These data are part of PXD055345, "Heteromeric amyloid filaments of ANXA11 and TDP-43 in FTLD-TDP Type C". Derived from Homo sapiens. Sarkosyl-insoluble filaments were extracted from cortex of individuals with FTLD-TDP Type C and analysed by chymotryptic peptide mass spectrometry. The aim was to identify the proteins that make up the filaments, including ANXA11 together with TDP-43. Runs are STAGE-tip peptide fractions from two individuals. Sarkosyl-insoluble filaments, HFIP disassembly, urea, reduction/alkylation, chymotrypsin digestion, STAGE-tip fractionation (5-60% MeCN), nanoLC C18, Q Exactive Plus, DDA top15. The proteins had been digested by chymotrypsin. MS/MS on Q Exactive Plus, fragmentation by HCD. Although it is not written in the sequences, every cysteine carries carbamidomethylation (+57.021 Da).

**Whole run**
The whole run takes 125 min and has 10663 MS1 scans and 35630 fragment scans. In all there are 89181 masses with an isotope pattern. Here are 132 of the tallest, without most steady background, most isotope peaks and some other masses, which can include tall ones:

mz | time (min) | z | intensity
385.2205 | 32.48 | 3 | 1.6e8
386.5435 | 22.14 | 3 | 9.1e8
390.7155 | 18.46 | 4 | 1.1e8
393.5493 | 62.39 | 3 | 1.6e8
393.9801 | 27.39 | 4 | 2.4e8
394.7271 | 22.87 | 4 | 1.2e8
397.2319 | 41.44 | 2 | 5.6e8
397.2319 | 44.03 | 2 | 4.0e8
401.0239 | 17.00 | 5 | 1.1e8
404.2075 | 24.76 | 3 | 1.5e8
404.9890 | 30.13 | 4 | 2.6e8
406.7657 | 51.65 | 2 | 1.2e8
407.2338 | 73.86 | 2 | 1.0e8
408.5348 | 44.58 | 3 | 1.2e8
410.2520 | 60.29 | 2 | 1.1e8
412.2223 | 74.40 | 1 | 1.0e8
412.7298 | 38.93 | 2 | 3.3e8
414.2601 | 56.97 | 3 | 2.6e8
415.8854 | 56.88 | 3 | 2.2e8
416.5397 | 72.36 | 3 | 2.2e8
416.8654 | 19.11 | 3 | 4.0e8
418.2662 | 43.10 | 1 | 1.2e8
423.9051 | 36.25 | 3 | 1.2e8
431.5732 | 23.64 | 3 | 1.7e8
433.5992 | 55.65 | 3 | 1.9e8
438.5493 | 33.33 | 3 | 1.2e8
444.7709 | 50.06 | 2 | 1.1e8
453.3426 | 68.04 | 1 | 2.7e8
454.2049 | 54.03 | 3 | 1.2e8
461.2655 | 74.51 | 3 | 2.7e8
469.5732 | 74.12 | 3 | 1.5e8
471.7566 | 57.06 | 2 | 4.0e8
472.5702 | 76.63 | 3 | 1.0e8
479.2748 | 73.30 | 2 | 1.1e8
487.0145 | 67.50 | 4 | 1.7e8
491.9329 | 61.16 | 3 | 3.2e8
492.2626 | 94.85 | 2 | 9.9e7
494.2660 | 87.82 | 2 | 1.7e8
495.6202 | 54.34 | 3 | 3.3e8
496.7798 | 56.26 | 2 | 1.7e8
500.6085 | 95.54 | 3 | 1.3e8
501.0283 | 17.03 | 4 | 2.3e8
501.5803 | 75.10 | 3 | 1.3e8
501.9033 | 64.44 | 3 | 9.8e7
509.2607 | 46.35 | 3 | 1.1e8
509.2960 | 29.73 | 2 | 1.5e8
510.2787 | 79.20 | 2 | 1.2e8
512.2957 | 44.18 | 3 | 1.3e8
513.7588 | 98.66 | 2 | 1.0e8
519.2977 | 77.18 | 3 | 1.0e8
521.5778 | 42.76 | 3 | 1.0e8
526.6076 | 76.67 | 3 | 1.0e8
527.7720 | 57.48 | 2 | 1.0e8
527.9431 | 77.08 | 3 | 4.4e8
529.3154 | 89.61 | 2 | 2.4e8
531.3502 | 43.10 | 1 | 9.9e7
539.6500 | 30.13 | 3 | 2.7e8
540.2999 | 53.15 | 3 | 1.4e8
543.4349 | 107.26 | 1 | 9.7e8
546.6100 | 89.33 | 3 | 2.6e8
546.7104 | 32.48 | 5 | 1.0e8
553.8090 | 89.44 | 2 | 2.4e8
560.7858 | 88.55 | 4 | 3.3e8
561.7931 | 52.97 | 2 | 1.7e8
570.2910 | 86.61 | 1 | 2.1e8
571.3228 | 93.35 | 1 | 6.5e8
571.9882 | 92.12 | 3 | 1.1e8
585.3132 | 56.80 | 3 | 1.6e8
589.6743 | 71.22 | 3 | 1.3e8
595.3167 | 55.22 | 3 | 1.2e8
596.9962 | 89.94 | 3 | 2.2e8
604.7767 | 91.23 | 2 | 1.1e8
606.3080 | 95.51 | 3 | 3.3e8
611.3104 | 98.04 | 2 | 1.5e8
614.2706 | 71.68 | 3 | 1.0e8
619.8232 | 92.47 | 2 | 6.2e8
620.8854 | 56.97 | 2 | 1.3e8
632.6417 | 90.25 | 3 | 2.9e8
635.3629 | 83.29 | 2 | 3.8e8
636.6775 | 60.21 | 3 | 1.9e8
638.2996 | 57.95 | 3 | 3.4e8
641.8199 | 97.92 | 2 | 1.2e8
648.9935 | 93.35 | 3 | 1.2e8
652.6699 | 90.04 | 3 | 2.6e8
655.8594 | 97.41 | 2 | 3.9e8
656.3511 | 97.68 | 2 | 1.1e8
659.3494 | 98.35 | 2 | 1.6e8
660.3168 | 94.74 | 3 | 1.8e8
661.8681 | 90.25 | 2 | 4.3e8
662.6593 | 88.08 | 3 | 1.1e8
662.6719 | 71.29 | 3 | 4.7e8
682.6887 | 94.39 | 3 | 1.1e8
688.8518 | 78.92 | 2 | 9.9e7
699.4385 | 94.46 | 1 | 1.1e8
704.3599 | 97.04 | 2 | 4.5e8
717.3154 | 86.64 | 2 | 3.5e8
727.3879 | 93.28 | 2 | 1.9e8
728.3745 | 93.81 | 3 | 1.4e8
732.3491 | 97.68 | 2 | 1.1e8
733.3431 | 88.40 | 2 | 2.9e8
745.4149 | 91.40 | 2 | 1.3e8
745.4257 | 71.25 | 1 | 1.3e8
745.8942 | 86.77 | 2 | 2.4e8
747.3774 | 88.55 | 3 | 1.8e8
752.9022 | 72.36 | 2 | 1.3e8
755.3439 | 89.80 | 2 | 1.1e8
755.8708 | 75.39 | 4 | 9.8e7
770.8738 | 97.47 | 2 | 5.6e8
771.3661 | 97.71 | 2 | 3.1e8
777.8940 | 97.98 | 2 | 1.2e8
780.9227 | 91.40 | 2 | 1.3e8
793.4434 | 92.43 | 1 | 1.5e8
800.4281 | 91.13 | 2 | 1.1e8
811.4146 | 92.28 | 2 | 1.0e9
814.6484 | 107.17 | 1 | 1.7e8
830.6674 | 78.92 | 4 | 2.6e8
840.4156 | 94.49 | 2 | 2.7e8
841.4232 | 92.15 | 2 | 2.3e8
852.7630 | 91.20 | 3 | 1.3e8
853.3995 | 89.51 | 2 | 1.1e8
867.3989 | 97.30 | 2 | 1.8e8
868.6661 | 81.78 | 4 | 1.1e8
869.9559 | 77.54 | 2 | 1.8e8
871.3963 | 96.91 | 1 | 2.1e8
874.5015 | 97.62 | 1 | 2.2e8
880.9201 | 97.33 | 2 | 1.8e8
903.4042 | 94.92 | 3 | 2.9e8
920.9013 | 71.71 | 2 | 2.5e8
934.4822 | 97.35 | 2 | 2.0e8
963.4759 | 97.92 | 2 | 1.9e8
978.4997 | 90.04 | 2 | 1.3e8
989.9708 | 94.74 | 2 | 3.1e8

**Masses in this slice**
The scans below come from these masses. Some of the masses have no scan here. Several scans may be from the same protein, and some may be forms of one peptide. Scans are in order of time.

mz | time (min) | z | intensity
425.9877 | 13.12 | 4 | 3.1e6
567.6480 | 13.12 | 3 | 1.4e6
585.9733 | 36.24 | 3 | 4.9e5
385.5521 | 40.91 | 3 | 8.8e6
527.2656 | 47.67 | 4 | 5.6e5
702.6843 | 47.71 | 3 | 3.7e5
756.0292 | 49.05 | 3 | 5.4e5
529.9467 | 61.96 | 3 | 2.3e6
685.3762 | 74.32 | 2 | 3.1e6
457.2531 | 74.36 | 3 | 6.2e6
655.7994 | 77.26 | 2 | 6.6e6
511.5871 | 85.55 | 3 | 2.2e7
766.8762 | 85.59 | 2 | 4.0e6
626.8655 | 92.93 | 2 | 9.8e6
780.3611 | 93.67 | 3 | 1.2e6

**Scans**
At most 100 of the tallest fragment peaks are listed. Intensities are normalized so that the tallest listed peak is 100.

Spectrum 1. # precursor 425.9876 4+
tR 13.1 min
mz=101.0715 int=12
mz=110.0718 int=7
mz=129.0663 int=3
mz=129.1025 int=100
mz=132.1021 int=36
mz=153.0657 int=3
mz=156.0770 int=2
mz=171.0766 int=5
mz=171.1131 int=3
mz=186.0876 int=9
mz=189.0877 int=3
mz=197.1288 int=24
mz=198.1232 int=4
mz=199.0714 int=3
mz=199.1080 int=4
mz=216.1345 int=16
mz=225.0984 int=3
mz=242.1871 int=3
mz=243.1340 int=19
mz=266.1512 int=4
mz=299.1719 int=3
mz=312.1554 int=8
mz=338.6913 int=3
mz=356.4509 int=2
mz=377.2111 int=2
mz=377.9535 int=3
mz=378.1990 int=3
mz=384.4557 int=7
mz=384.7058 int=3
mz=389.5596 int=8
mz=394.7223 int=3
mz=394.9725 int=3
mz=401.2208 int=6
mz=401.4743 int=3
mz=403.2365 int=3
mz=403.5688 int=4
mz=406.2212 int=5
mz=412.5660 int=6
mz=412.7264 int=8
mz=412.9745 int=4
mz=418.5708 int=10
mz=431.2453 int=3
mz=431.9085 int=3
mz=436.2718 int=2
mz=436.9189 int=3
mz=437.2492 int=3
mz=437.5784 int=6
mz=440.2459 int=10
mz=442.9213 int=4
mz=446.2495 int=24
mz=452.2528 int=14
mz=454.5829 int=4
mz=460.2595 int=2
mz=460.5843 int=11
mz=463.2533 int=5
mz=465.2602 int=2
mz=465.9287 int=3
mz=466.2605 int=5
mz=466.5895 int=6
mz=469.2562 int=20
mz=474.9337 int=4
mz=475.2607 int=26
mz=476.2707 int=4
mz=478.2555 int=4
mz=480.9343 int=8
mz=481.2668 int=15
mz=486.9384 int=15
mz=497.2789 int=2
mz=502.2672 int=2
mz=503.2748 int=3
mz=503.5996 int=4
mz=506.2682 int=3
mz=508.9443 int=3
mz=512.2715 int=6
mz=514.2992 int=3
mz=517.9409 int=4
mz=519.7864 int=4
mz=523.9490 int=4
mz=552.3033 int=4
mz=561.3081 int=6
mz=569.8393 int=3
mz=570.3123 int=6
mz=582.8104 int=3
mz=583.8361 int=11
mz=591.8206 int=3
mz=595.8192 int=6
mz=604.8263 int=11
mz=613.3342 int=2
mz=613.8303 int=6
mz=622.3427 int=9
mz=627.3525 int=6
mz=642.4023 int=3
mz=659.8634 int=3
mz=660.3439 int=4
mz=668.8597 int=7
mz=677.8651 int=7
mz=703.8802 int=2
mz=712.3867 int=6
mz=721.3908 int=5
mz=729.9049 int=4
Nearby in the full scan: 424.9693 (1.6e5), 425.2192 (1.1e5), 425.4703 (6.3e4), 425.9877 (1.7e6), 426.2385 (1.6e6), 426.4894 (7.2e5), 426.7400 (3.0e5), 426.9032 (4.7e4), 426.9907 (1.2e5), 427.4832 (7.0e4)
Peak labels:
y1+ +L 132.1021
b2+ +SK 216.1345
b5+ +GQL 514.2992
b8++ +KTK 436.2718
b11++ +ASH 583.8361
b11+++ 389.5596
b12++ +S 627.3525
b12+++ 418.5708
b13+++ +T 452.2528
b14++ +S 721.3908
b14+++ 481.2668
b15+++ +Q 523.9490
y2-NH3+ 243.1340
b2-H2O+ 198.1232
b2-NH3+ 199.1080
b14-H2O++ 712.3867
int GQL 299.1719
immonium Q 101.0715
immonium H 110.0718
Possible identities:
1. SKGQLKTKASHSTSQL (0.98)

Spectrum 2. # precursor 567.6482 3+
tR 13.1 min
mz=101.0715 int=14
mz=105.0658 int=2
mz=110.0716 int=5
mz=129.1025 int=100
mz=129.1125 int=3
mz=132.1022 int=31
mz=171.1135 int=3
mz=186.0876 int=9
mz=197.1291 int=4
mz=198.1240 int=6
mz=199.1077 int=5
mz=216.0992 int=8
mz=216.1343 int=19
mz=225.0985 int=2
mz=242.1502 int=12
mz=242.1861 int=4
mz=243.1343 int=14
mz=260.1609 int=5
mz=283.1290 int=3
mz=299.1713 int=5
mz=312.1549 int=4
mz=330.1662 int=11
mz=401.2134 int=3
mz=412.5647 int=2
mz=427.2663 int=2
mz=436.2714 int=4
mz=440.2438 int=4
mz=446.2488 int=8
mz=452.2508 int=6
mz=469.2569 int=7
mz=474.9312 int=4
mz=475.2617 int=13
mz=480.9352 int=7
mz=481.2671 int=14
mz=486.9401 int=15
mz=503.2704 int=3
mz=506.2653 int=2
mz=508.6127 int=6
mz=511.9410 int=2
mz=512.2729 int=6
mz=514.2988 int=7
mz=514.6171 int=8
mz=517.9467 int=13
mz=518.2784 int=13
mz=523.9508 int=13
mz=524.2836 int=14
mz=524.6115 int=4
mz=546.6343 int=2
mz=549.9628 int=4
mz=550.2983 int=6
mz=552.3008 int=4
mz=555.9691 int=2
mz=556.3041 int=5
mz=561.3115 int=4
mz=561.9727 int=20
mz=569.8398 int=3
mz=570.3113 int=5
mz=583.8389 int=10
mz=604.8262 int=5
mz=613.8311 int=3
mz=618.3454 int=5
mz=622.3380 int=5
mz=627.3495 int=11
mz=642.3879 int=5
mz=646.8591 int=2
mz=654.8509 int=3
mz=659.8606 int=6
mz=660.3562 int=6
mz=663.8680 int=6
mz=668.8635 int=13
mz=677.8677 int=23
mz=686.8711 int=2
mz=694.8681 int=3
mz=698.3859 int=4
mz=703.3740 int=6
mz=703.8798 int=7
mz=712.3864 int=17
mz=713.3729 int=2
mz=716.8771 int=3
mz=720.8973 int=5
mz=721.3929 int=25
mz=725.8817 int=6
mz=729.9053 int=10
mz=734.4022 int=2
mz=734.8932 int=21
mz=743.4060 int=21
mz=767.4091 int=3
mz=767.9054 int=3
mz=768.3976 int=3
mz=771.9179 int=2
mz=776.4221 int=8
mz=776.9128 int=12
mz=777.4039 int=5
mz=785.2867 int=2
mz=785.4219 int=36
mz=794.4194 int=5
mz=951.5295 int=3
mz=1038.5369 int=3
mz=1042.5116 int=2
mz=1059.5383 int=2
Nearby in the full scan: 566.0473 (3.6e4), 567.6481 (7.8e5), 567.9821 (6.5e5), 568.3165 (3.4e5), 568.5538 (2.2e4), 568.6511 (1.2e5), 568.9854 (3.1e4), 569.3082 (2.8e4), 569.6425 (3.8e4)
Same neutral mass as scan 1, in a different charge state and at about the same time. Shared peaks include that scan's b2+, b5+, b8++, b11++, b12++, b14++ and y1+.
Peak labels:
y1+ +L 132.1022
y2+ +Q 260.1609
y10+ 1059.5383
y14++ 743.4060
b2+ +SK 216.1343
b4+ +GQ 401.2134
b5+ +L 514.2988
b6+ +K 642.3879
b8++ +TK 436.2714
b11++ +ASH 583.8389
b12++ +S 627.3495
b14++ +TS 721.3929
b15++ +Q 785.4219
y2-H2O+ 242.1502
y2-NH3+ 243.1343
y3-NH3+ 330.1662
y10-NH3+ 1042.5116
y14-H2O++ 734.4022
y14-NH3++ 734.8932
b2-H2O+ 198.1240
b2-NH3+ 199.1077
b8-H2O++ 427.2663
b12-H2O++ 618.3454
b13-H2O++ 668.8635
b14-H2O++ 712.3864
b15-H2O++ 776.4221
b15-NH3++ 776.9128
precursor-NH3+++ 561.9727
int GQ 186.0876
int SQ 216.0992
int SH 225.0985
int LK 242.1861
int GQL 299.1713
immonium Q 101.0715
immonium H 110.0716
Possible identities:
1. SKGQLKTKASHSTSQL (0.99)

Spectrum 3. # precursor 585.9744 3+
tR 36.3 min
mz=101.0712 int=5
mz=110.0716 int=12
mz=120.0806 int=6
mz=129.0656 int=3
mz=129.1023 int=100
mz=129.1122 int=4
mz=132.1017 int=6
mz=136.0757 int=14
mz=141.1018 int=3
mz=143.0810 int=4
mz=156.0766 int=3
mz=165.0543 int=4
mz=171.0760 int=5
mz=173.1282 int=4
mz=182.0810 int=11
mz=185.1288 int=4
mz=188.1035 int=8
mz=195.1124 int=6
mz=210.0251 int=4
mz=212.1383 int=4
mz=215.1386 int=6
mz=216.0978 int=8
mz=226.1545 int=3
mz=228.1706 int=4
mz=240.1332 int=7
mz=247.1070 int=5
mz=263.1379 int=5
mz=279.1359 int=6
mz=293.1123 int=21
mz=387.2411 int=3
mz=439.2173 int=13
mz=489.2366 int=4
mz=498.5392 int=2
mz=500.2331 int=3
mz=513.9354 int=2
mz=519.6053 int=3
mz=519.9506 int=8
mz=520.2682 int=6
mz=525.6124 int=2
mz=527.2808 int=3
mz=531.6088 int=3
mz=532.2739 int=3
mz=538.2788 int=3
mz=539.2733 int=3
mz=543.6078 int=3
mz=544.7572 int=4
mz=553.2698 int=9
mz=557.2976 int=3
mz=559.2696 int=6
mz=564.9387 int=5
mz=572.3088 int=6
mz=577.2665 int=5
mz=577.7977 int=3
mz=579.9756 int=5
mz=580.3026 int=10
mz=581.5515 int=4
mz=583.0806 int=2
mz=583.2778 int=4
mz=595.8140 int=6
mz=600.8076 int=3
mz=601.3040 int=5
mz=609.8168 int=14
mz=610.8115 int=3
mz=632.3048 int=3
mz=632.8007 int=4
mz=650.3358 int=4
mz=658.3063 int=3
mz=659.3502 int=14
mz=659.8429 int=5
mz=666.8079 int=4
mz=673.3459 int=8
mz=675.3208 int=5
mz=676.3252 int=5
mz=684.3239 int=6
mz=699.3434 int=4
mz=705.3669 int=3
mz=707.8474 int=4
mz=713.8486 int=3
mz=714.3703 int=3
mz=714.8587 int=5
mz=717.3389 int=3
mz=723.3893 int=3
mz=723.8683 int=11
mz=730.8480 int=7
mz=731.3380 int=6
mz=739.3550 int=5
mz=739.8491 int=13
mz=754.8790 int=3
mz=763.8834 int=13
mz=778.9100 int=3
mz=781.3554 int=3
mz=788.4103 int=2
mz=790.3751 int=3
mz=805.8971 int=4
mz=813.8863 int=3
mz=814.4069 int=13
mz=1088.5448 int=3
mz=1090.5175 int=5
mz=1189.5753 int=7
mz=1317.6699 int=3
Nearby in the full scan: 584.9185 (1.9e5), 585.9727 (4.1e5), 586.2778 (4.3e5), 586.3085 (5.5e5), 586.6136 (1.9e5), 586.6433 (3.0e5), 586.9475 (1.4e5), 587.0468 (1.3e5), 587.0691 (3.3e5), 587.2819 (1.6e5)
Peak labels:
y1+ +Y 182.0810
y3+ +KE 439.2173
y4+ +V 538.2788
y13++ 763.8834
y14++ +T 814.4069
b9++ 489.2366
b10++ +Q 553.2698
b11++ +L 609.8168
b12+ +V 1317.6699
b12++ 659.3502
b13++ +K 723.3893
y2-H2O+ 293.1123
y4-H2O+ 520.2682
y9-H2O++ 532.2739
y10-NH3++ 610.8115
y13-H2O++ 754.8790
y14-NH3++ 805.8971
b2-H2O+ 212.1383
b10-NH3++ 544.7572
b11-H2O++ 600.8076
b11-NH3++ 601.3040
b12-H2O++ 650.3358
b14-H2O++ 778.9100
precursor-H2O+++ 579.9756
precursor-NH3+++ 580.3026
immonium Q 101.0712
immonium R 129.1122
immonium Y 136.0757
Possible identities:
1. KTTTSRAACQLVKEY (0.99)

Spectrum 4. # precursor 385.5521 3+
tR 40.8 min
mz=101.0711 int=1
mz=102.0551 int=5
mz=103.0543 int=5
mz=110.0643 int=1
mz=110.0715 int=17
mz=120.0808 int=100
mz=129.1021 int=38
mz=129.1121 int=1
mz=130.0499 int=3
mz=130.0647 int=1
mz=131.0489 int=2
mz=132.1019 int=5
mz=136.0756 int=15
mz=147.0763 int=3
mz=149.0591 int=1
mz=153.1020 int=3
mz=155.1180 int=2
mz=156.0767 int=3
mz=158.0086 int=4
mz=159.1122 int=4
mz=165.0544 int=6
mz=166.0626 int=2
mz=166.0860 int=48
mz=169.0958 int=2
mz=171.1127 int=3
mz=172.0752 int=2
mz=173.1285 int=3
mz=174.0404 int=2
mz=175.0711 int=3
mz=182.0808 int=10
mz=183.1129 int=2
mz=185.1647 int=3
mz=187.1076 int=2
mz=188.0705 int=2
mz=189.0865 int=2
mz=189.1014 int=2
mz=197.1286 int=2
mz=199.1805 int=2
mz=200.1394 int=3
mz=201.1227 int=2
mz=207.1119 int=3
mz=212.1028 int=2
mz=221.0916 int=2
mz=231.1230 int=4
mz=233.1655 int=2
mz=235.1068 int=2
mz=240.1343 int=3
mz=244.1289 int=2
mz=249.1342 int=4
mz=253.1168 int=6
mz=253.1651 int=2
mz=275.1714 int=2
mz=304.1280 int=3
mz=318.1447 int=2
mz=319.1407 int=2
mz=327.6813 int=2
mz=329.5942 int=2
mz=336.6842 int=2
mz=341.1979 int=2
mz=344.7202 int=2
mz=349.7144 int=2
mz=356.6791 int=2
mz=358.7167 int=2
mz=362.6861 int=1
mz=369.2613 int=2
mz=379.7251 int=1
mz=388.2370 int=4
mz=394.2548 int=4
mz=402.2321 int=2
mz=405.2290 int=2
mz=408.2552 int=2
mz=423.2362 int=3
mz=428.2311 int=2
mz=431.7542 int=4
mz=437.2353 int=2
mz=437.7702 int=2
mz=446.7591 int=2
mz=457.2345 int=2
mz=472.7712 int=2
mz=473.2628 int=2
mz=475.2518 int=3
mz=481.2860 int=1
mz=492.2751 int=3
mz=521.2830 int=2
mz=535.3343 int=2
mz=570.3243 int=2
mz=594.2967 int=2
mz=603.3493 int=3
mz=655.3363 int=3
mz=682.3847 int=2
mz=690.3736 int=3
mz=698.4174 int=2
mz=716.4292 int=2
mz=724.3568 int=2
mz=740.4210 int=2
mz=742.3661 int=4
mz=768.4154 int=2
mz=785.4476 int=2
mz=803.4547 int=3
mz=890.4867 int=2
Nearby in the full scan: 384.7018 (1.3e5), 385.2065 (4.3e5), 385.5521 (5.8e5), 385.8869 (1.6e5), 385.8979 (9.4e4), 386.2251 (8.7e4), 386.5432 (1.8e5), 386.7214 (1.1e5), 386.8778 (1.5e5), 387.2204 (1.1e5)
Peak labels:
y1+ +F 166.0860
y2+ +S 253.1168
b2+ +KA 200.1394
b5+ +STS 475.2518
b6+ +K 603.3493
b7+ +I 716.4292
b7++ 358.7167
b8++ +V 408.2552
y2-H2O+ 235.1068
b2-NH3+ 183.1129
b5-H2O+ 457.2345
b7-H2O+ 698.4174
b7-H2O++ 349.7144
immonium F 120.0808
Possible identities:
1. KASTSKIVSSF (0.99)

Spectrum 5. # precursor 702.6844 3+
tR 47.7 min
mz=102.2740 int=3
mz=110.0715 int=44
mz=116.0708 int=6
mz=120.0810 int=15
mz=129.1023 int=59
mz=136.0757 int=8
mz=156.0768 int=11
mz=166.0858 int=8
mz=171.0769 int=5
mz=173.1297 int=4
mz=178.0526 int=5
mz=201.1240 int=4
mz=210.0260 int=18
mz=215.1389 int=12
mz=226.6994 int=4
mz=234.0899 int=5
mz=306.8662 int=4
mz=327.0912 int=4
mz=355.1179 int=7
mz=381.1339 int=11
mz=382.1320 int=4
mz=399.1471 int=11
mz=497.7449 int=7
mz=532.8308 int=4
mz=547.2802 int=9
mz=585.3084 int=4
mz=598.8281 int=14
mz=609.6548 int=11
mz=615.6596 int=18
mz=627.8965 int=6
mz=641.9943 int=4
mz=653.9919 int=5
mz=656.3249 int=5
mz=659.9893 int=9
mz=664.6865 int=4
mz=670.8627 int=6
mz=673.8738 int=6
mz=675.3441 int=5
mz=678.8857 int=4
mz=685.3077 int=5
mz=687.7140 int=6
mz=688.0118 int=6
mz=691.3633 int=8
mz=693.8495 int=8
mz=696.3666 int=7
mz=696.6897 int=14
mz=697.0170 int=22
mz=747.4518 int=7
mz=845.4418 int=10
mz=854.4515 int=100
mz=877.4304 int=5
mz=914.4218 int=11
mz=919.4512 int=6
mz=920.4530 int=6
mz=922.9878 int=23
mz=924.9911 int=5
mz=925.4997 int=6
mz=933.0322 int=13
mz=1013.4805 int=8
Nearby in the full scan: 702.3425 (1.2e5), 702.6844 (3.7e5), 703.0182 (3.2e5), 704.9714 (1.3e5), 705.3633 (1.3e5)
Peak labels:
y1+ +F 166.0858
y8+ 914.4218
y9+ +V 1013.4805
y12++ +RLV 691.3633
y15++ +PTQ 854.4515
y16++ +H 922.9878
y16+++ 615.6596
b3+ +CTH 399.1471
b8++ 497.7449
b9++ +V 547.2802
b16++ 920.4530
y15-H2O++ 845.4418
b3-H2O+ 381.1339
a2+ 234.0899
precursor-H2O+++ 696.6897
precursor-NH3+++ 697.0170
int VT-CO 173.1297
int VT 201.1240
immonium H 110.0715
immonium F 120.0810
Possible identities:
1. CTHPTQRLVVTSSRDTTF (0.90)

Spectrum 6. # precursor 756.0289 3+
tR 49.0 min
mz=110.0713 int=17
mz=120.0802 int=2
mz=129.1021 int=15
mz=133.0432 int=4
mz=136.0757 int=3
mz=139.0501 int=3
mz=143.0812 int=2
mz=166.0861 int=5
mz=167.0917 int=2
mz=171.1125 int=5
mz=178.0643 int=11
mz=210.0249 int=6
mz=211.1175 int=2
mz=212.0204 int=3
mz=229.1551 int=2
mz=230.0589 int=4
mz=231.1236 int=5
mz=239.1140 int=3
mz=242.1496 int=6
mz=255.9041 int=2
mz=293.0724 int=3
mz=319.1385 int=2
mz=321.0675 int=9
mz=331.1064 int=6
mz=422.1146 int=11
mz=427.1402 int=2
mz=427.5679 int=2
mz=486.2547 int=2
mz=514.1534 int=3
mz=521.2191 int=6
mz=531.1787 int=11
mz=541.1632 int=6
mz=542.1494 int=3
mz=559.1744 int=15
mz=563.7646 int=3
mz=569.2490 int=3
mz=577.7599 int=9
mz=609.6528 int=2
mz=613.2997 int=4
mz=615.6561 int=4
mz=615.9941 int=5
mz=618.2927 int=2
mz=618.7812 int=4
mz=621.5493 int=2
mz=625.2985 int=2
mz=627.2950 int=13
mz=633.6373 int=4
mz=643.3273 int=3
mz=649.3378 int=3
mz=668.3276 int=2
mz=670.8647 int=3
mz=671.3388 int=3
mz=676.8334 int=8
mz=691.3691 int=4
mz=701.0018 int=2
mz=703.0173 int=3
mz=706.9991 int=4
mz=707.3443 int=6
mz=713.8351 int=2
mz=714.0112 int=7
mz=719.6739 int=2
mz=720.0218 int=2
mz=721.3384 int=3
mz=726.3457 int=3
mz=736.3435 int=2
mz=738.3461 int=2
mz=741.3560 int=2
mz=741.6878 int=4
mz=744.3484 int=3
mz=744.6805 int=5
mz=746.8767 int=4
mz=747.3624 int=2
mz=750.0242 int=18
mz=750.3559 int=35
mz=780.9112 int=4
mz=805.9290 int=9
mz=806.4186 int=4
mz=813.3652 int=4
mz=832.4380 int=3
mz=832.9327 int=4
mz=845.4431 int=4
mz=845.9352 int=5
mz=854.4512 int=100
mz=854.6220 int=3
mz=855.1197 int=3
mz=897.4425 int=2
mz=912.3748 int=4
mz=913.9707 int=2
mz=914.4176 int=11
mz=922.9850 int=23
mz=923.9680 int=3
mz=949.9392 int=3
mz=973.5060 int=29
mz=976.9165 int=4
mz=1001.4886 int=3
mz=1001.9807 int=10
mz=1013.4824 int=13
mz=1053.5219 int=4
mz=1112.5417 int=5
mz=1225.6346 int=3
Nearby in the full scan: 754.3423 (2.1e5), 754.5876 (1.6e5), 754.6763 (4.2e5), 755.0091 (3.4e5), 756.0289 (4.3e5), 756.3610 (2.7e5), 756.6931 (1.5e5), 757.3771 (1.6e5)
Relative to scan 5, this peptide measures about 160.03 Da heavier. The peaks in common include that scan's y1+, y8+, y9+, y12++, y15++, y16++ and y16+++. Moved by the same mass, divided by the ion's charge: scan 5's b3+ to 559.1744 (b4+ here), b8++ to 577.7599 (b9++ here), b9++ to 627.2950 (b10++ here).
Peak labels:
y1+ +F 166.0861
y6+ 726.3457
y7+ +S 813.3652
y8+ +T 914.4176
y9+ +V 1013.4824
y10+ +V 1112.5417
y11+ +L 1225.6346
y12++ +R 691.3691
y14++ +TQ 805.9290
y15++ +P 854.4512
y16++ +H 922.9850
y16+++ 615.6561
y17++ +T 973.5060
y17+++ 649.3378
y18++ +C 1053.5219
b2+ +CC 321.0675
b3+ +T 422.1146
b4+ +H 559.1744
b8++ 521.2191
b9++ +L 577.7599
b10++ +V 627.2950
b11++ +V 676.8334
b16++ 949.9392
y13-NH3++ 746.8767
y15-H2O++ 845.4431
y15-NH3++ 845.9352
y16-H2O++ 913.9707
b4-H2O+ 541.1632
b9-NH3++ 569.2490
b10-H2O++ 618.2927
b10-NH3++ 618.7812
b11-NH3++ 668.3276
a1+ 133.0432
a2+ 293.0724
a4+ 531.1787
precursor-H2O+++ 750.0242
precursor-NH3+++ 750.3559
int TH-CO 211.1175
int TH 239.1140
immonium H 110.0713
immonium F 120.0802
y16+++ isotope 615.9941
Possible identities:
1. CCTHPTQRLVVTSSRDTTF (0.99)

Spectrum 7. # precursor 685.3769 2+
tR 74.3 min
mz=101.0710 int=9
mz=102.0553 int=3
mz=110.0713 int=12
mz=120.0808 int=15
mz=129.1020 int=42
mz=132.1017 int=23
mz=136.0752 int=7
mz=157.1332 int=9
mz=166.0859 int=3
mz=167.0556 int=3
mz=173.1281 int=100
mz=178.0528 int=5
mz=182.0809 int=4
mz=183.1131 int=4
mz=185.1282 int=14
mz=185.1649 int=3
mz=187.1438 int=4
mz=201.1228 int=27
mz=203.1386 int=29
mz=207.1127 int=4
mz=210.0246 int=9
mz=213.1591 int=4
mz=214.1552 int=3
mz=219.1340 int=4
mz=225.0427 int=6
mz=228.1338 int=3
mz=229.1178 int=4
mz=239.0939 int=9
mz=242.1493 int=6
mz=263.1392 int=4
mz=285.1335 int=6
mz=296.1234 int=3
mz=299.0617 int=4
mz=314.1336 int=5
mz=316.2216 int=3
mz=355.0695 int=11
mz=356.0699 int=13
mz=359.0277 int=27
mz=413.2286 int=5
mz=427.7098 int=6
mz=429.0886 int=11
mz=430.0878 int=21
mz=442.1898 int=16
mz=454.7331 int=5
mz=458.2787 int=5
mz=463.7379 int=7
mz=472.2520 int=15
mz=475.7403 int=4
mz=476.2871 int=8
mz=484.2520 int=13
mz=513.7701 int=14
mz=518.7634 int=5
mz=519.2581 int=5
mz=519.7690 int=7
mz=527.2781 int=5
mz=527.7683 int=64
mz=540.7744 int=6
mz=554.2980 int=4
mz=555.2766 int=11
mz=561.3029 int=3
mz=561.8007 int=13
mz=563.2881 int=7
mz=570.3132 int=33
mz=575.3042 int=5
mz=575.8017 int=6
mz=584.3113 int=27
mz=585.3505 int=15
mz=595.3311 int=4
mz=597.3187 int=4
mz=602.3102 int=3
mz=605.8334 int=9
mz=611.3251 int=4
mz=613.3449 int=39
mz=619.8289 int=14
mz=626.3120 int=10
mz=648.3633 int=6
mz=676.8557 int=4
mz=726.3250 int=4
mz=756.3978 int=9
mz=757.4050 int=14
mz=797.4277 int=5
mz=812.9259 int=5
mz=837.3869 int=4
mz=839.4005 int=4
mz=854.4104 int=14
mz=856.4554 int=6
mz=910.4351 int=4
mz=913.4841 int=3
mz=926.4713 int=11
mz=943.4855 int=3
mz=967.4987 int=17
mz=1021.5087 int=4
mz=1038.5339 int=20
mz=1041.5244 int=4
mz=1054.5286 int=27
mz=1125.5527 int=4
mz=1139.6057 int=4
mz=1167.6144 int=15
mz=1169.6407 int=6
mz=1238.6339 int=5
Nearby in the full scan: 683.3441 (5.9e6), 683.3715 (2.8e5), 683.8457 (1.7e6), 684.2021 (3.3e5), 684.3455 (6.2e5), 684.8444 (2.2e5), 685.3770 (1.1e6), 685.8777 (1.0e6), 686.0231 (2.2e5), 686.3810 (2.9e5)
Peak labels:
y1+ +L 132.1017
y2+ +A 203.1386
y3+ +L 316.2216
y7+ 757.4050
y9+ +FH 1041.5244
b2+ +SI 201.1228
b4+ +KF 476.2871
b5+ +H 613.3449
b7+ +PS 797.4277
b8+ +E 926.4713
b8++ 463.7379
b9+ +Q 1054.5286
b9++ 527.7683
b10+ +L 1167.6144
b10++ 584.3113
b11++ +A 619.8289
y2-H2O+ 185.1282
b2-H2O+ 183.1131
b4-H2O+ 458.2787
b5-H2O+ 595.3311
b8-H2O++ 454.7331
b9-H2O++ 518.7634
b9-NH3++ 519.2581
b10-H2O++ 575.3042
b10-NH3++ 575.8017
a2+ 173.1281
a5+ 585.3505
int QL-CO 214.1552
int QL 242.1493
int FH 285.1335
int PSE-H2O 296.1234
int PSE 314.1336
int KFH 413.2286
int PSEQ 442.1898
int PSEQL 555.2766
int PSEQLA 626.3120
immonium Q 101.0710
immonium E 102.0553
immonium H 110.0713
immonium F 120.0808
Possible identities:
1. SIKFHPSEQLAL (0.99)

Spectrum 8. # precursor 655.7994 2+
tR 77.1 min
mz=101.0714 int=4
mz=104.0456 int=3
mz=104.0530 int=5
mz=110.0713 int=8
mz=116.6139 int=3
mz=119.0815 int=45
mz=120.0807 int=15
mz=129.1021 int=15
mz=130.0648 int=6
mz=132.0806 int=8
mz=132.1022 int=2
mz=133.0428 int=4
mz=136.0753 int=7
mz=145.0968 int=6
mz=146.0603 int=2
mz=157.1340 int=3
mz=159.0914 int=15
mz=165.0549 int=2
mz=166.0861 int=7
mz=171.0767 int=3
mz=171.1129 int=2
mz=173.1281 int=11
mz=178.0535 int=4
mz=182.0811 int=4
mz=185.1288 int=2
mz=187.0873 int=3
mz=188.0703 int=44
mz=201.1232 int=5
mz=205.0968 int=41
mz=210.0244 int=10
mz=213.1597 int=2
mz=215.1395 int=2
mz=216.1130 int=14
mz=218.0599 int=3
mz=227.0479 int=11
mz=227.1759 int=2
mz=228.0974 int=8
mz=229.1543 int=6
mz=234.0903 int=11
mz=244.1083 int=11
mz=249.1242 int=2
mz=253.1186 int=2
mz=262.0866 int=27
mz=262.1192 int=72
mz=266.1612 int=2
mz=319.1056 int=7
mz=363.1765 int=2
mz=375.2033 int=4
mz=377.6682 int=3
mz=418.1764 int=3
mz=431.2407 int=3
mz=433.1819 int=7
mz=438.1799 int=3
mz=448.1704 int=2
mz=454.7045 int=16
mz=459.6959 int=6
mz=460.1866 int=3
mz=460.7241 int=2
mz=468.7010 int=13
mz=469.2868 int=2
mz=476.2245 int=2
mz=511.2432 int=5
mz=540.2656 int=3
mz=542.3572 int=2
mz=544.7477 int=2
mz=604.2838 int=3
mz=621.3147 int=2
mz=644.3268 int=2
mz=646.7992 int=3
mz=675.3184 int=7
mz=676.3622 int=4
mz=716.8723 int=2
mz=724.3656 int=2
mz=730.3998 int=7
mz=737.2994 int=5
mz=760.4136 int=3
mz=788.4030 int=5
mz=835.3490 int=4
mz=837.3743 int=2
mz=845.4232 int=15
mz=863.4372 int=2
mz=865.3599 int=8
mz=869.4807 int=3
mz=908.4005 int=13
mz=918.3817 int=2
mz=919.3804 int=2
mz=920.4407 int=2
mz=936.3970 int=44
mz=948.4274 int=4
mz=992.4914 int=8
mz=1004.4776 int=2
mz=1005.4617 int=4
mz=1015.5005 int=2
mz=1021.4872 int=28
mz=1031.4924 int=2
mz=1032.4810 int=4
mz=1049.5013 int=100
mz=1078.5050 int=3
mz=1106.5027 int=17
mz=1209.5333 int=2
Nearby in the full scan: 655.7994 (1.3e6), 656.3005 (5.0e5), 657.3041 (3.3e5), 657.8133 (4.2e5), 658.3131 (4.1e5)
Peak labels:
y1+ +W 205.0968
y2+ +G 262.1192
y3+ +I 375.2033
y6+ +RQA 730.3998
y7+ +D 845.4232
y8+ +F 992.4914
y10+ +CG 1209.5333
b2+ +TC 262.0866
b3+ +G 319.1056
b6+ +FDR 737.2994
b7+ +Q 865.3599
b7++ 433.1819
b8+ +A 936.3970
b8++ 468.7010
b10+ +IG 1106.5027
y1-H2O+ 187.0873
y2-H2O+ 244.1083
y9-NH3+ 1032.4810
b4-H2O+ 448.1704
b8-H2O+ 918.3817
b8-NH3+ 919.3804
b8-H2O++ 459.6959
b8-NH3++ 460.1866
b10-H2O++ 544.7477
a2+ 234.0903
a8+ 908.4005
a10+ 1078.5050
precursor-H2O++ 646.7992
int AI-CO 157.1340
int IG 171.1129
int AI 185.1288
int CG 218.0599
int RQAI 469.2868
int GFDR 476.2245
immonium Q 101.0714
immonium F 120.0807
immonium C(cam) 133.0428
immonium W 159.0914
Possible identities:
1. TCGFDRQAIGW (0.99)

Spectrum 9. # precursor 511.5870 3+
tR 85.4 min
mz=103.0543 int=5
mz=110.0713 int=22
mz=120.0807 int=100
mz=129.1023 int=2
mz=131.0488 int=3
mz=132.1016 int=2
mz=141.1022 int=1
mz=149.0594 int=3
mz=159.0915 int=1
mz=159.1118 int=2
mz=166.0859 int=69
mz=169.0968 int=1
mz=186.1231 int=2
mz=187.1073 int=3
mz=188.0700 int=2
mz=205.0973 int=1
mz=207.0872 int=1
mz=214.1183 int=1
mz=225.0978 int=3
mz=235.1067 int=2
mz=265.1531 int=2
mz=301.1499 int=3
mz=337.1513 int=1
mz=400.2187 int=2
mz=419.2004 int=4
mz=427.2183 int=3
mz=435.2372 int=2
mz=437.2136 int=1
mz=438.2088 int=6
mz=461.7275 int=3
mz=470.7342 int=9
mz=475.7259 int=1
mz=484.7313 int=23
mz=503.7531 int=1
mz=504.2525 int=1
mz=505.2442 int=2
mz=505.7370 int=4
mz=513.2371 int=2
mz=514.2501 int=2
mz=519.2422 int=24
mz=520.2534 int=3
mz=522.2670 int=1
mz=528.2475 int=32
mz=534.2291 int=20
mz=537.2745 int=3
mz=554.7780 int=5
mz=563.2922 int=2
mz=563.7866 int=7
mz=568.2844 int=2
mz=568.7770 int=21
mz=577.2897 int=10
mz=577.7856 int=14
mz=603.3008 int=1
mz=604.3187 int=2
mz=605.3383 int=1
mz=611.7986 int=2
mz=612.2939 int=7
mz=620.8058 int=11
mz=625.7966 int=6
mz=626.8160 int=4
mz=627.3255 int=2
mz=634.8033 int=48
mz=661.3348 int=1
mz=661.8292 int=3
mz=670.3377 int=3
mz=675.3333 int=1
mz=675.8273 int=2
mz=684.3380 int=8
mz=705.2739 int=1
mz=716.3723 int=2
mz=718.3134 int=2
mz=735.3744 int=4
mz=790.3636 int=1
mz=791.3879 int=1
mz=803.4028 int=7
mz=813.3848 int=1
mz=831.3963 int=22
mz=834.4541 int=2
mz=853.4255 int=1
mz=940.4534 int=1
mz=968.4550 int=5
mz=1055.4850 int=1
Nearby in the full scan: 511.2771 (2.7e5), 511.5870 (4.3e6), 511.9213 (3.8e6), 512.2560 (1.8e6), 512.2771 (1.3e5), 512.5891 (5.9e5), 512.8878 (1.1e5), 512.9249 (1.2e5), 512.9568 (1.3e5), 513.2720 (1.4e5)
Peak labels:
y1+ +F 166.0859
y2+ +V 265.1531
b3+ +DFR 419.2004
b4+ +D 534.2291
b6+ +PS 718.3134
b7+ +I 831.3963
b8+ +H 968.4550
b8++ 484.7313
b9+ +S 1055.4850
b9++ 528.2475
b10++ +V 577.7856
b11++ +N 634.8033
b12++ +V 684.3380
b7-H2O+ 813.3848
b8-H2O++ 475.7259
b9-H2O++ 519.2422
b10-H2O++ 568.7770
b11-H2O++ 625.7966
b12-H2O++ 675.3333
b12-NH3++ 675.8273
a2+ 235.1067
a7+ 803.4028
int SV-CO 159.1118
int SV-H2O 169.0968
int VN-CO 186.1231
int SV 187.1073
int HS-H2O 207.0872
int VN 214.1183
int HS 225.0978
int SVN 301.1499
int SVNV 400.2187
int PSIH 435.2372
int HSVN 438.2088
int PSIHS 522.2670
immonium H 110.0713
immonium F 120.0807
Possible identities:
1. DFRDPSIHSVNVF (0.99)

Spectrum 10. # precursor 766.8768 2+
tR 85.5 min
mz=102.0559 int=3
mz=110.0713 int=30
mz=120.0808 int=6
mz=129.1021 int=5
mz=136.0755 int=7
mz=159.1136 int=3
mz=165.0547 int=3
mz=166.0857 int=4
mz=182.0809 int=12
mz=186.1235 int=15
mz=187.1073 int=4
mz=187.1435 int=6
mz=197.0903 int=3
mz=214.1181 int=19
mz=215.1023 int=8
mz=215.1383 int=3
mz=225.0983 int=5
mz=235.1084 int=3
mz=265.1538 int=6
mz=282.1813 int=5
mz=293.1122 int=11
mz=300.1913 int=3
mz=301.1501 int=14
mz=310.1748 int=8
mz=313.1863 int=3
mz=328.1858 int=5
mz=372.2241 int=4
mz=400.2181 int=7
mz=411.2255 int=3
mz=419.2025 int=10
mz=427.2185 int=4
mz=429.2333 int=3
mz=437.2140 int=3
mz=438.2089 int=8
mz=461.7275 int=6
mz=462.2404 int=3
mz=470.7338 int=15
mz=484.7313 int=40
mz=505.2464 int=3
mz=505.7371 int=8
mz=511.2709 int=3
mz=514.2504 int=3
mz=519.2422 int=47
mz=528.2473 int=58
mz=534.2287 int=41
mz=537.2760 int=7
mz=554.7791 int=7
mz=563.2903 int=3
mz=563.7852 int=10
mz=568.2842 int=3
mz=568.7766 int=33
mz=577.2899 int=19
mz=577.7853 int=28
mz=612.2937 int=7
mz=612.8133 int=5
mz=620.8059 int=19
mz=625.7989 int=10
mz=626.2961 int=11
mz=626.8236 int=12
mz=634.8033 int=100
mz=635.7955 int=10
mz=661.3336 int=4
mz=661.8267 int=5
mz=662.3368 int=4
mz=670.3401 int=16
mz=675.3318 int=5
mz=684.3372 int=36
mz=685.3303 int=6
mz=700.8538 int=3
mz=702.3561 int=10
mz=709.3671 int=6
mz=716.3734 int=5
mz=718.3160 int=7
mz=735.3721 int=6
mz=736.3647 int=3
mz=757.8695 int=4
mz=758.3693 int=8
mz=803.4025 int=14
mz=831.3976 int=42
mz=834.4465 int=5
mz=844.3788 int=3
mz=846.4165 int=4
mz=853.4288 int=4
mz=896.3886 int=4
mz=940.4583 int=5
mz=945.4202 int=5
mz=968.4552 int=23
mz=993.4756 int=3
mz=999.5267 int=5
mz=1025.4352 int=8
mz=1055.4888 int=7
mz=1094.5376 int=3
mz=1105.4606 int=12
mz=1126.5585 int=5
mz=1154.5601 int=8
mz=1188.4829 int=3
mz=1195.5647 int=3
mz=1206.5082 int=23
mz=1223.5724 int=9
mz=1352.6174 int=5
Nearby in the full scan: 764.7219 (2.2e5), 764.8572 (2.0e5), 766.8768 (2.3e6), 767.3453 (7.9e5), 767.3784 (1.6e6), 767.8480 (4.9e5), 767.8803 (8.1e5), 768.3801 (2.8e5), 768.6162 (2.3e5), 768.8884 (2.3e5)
The same neutral mass as scan 9, in a different charge state and at about the same time. Recurring here: that scan's b8++, b9+, b9++, b10++, b11++, b12++, y1+ and y2+.
Peak labels:
y1+ +F 166.0857
y2+ +V 265.1538
y6+ 702.3561
y9+ +PSI 999.5267
y12++ +FRD 709.3671
b3+ +DFR 419.2025
b4+ +D 534.2287
b6+ +PS 718.3160
b7+ +I 831.3976
b8+ +H 968.4552
b8++ 484.7313
b9+ +S 1055.4888
b9++ 528.2473
b10+ +V 1154.5601
b10++ 577.7853
b11++ +N 634.8033
b12++ +V 684.3372
y6-NH3+ 685.3303
y11-H2O++ 626.8236
y12-NH3++ 700.8538
b9-H2O++ 519.2422
b10-H2O++ 568.7766
b11-H2O++ 625.7989
b11-NH3++ 626.2961
b12-H2O++ 675.3318
a2+ 235.1084
a7+ 803.4025
a8+ 940.4583
a10+ 1126.5585
precursor-H2O++ 757.8695
precursor-NH3++ 758.3693
int SV-CO 159.1136
int VN-CO 186.1235
int SV 187.1073
int VN 214.1181
int HS 225.0983
int SVN 301.1501
int VNV 313.1863
int SVNV 400.2181
int HSVN 438.2089
immonium H 110.0713
immonium F 120.0808
Possible identities:
1. DFRDPSIHSVNVF (0.99)

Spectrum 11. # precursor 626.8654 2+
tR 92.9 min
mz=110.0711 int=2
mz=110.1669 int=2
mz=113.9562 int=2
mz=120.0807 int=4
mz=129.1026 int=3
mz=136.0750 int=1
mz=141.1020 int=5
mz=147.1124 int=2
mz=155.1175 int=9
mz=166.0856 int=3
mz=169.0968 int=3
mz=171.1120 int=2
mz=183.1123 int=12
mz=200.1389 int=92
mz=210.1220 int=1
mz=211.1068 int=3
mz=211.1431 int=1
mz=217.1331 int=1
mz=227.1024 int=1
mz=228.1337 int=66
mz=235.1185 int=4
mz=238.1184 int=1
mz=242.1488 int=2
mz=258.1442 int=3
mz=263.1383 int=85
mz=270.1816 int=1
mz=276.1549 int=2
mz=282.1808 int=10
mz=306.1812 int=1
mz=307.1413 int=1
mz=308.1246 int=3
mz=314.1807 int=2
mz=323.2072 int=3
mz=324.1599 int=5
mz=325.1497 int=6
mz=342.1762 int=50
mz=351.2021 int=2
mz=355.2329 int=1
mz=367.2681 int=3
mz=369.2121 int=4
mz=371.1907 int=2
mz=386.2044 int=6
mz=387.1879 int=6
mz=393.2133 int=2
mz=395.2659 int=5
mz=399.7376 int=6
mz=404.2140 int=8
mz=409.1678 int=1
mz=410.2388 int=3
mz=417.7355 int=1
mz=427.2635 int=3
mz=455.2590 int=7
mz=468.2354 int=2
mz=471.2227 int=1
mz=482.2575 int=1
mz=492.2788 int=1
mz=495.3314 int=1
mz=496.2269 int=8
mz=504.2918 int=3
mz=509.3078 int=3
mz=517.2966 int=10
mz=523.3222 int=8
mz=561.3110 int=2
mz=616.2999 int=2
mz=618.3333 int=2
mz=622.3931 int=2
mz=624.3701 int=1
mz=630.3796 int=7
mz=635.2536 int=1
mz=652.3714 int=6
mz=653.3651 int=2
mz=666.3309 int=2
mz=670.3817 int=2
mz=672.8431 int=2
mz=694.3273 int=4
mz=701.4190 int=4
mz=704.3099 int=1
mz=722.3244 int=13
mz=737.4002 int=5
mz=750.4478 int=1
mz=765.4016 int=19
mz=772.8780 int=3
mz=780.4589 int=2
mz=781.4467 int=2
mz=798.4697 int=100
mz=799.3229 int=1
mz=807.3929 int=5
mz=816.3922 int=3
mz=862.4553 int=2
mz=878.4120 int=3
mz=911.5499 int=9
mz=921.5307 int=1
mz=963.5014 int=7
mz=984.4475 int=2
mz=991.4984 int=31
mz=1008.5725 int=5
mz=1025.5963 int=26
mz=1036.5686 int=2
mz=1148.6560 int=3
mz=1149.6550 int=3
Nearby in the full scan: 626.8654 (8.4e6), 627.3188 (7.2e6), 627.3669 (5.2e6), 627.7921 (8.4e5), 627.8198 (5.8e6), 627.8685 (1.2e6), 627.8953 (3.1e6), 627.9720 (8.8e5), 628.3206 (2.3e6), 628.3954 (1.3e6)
Peak labels:
y1+ +K 147.1124
y2+ +E 276.1549
y3+ +Q 404.2140
y4+ +L 517.2966
y5+ +L 630.3796
y6+ +A 701.4190
y7+ +P 798.4697
y7++ 399.7376
y8+ +I 911.5499
y9+ +N 1025.5963
b2+ +NI 228.1337
b3+ +N 342.1762
b4+ +I 455.2590
y1-H2O+ 129.1026
y2-H2O+ 258.1442
y3-H2O+ 386.2044
y3-NH3+ 387.1879
y7-H2O+ 780.4589
y7-NH3+ 781.4467
y9-NH3+ 1008.5725
y9-H2O++ 504.2918
b2-H2O+ 210.1220
b2-NH3+ 211.1068
b3-NH3+ 325.1497
a2+ 200.1389
a3+ 314.1807
a4+ 427.2635
int PA-CO 141.1020
int PA 169.0968
int IP 211.1431
int LQ 242.1488
int IPA 282.1808
int LLQ 355.2329
int LQE 371.1907
int IPAL 395.2659
int PALLQ 523.3222
Possible identities:
1. NINIPALLQEK (0.99)

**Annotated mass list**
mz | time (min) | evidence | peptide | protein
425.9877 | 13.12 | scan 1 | SKGQLKTKASHSTSQL | WDR37
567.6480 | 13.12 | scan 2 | SKGQLKTKASHSTSQL | WDR37
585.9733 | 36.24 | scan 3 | KTTTSRAACQLVKEY | WDR37
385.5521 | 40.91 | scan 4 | KASTSKIVSSF | WDR37
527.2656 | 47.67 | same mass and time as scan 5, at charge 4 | CTHPTQRLVVTSSRDTTF | WDR37
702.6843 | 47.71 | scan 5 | CTHPTQRLVVTSSRDTTF | WDR37
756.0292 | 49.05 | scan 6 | CCTHPTQRLVVTSSRDTTF | WDR37
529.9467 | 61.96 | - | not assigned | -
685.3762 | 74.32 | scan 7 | SIKFHPSEQLAL | WDR37
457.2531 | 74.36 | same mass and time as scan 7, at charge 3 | SIKFHPSEQLAL | WDR37
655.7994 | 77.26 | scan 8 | TCGFDRQAIGW | WDR37
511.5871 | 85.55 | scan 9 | DFRDPSIHSVNVF | WDR37
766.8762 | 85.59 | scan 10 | DFRDPSIHSVNVF | WDR37
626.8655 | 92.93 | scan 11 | NINIPALLQEK | WDR37
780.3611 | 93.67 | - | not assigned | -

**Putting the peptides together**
- Scans 1, 2, 3, 4, 5, 6, 7, 8, 9, 10 and 11: 9 peptides of WD repeat-containing protein 37 (WDR37, Q9Y2I8). These scans cover residues 103-118, 127-152, 204-215, 329-347, 351-363 and 473-494 of its 494 residues.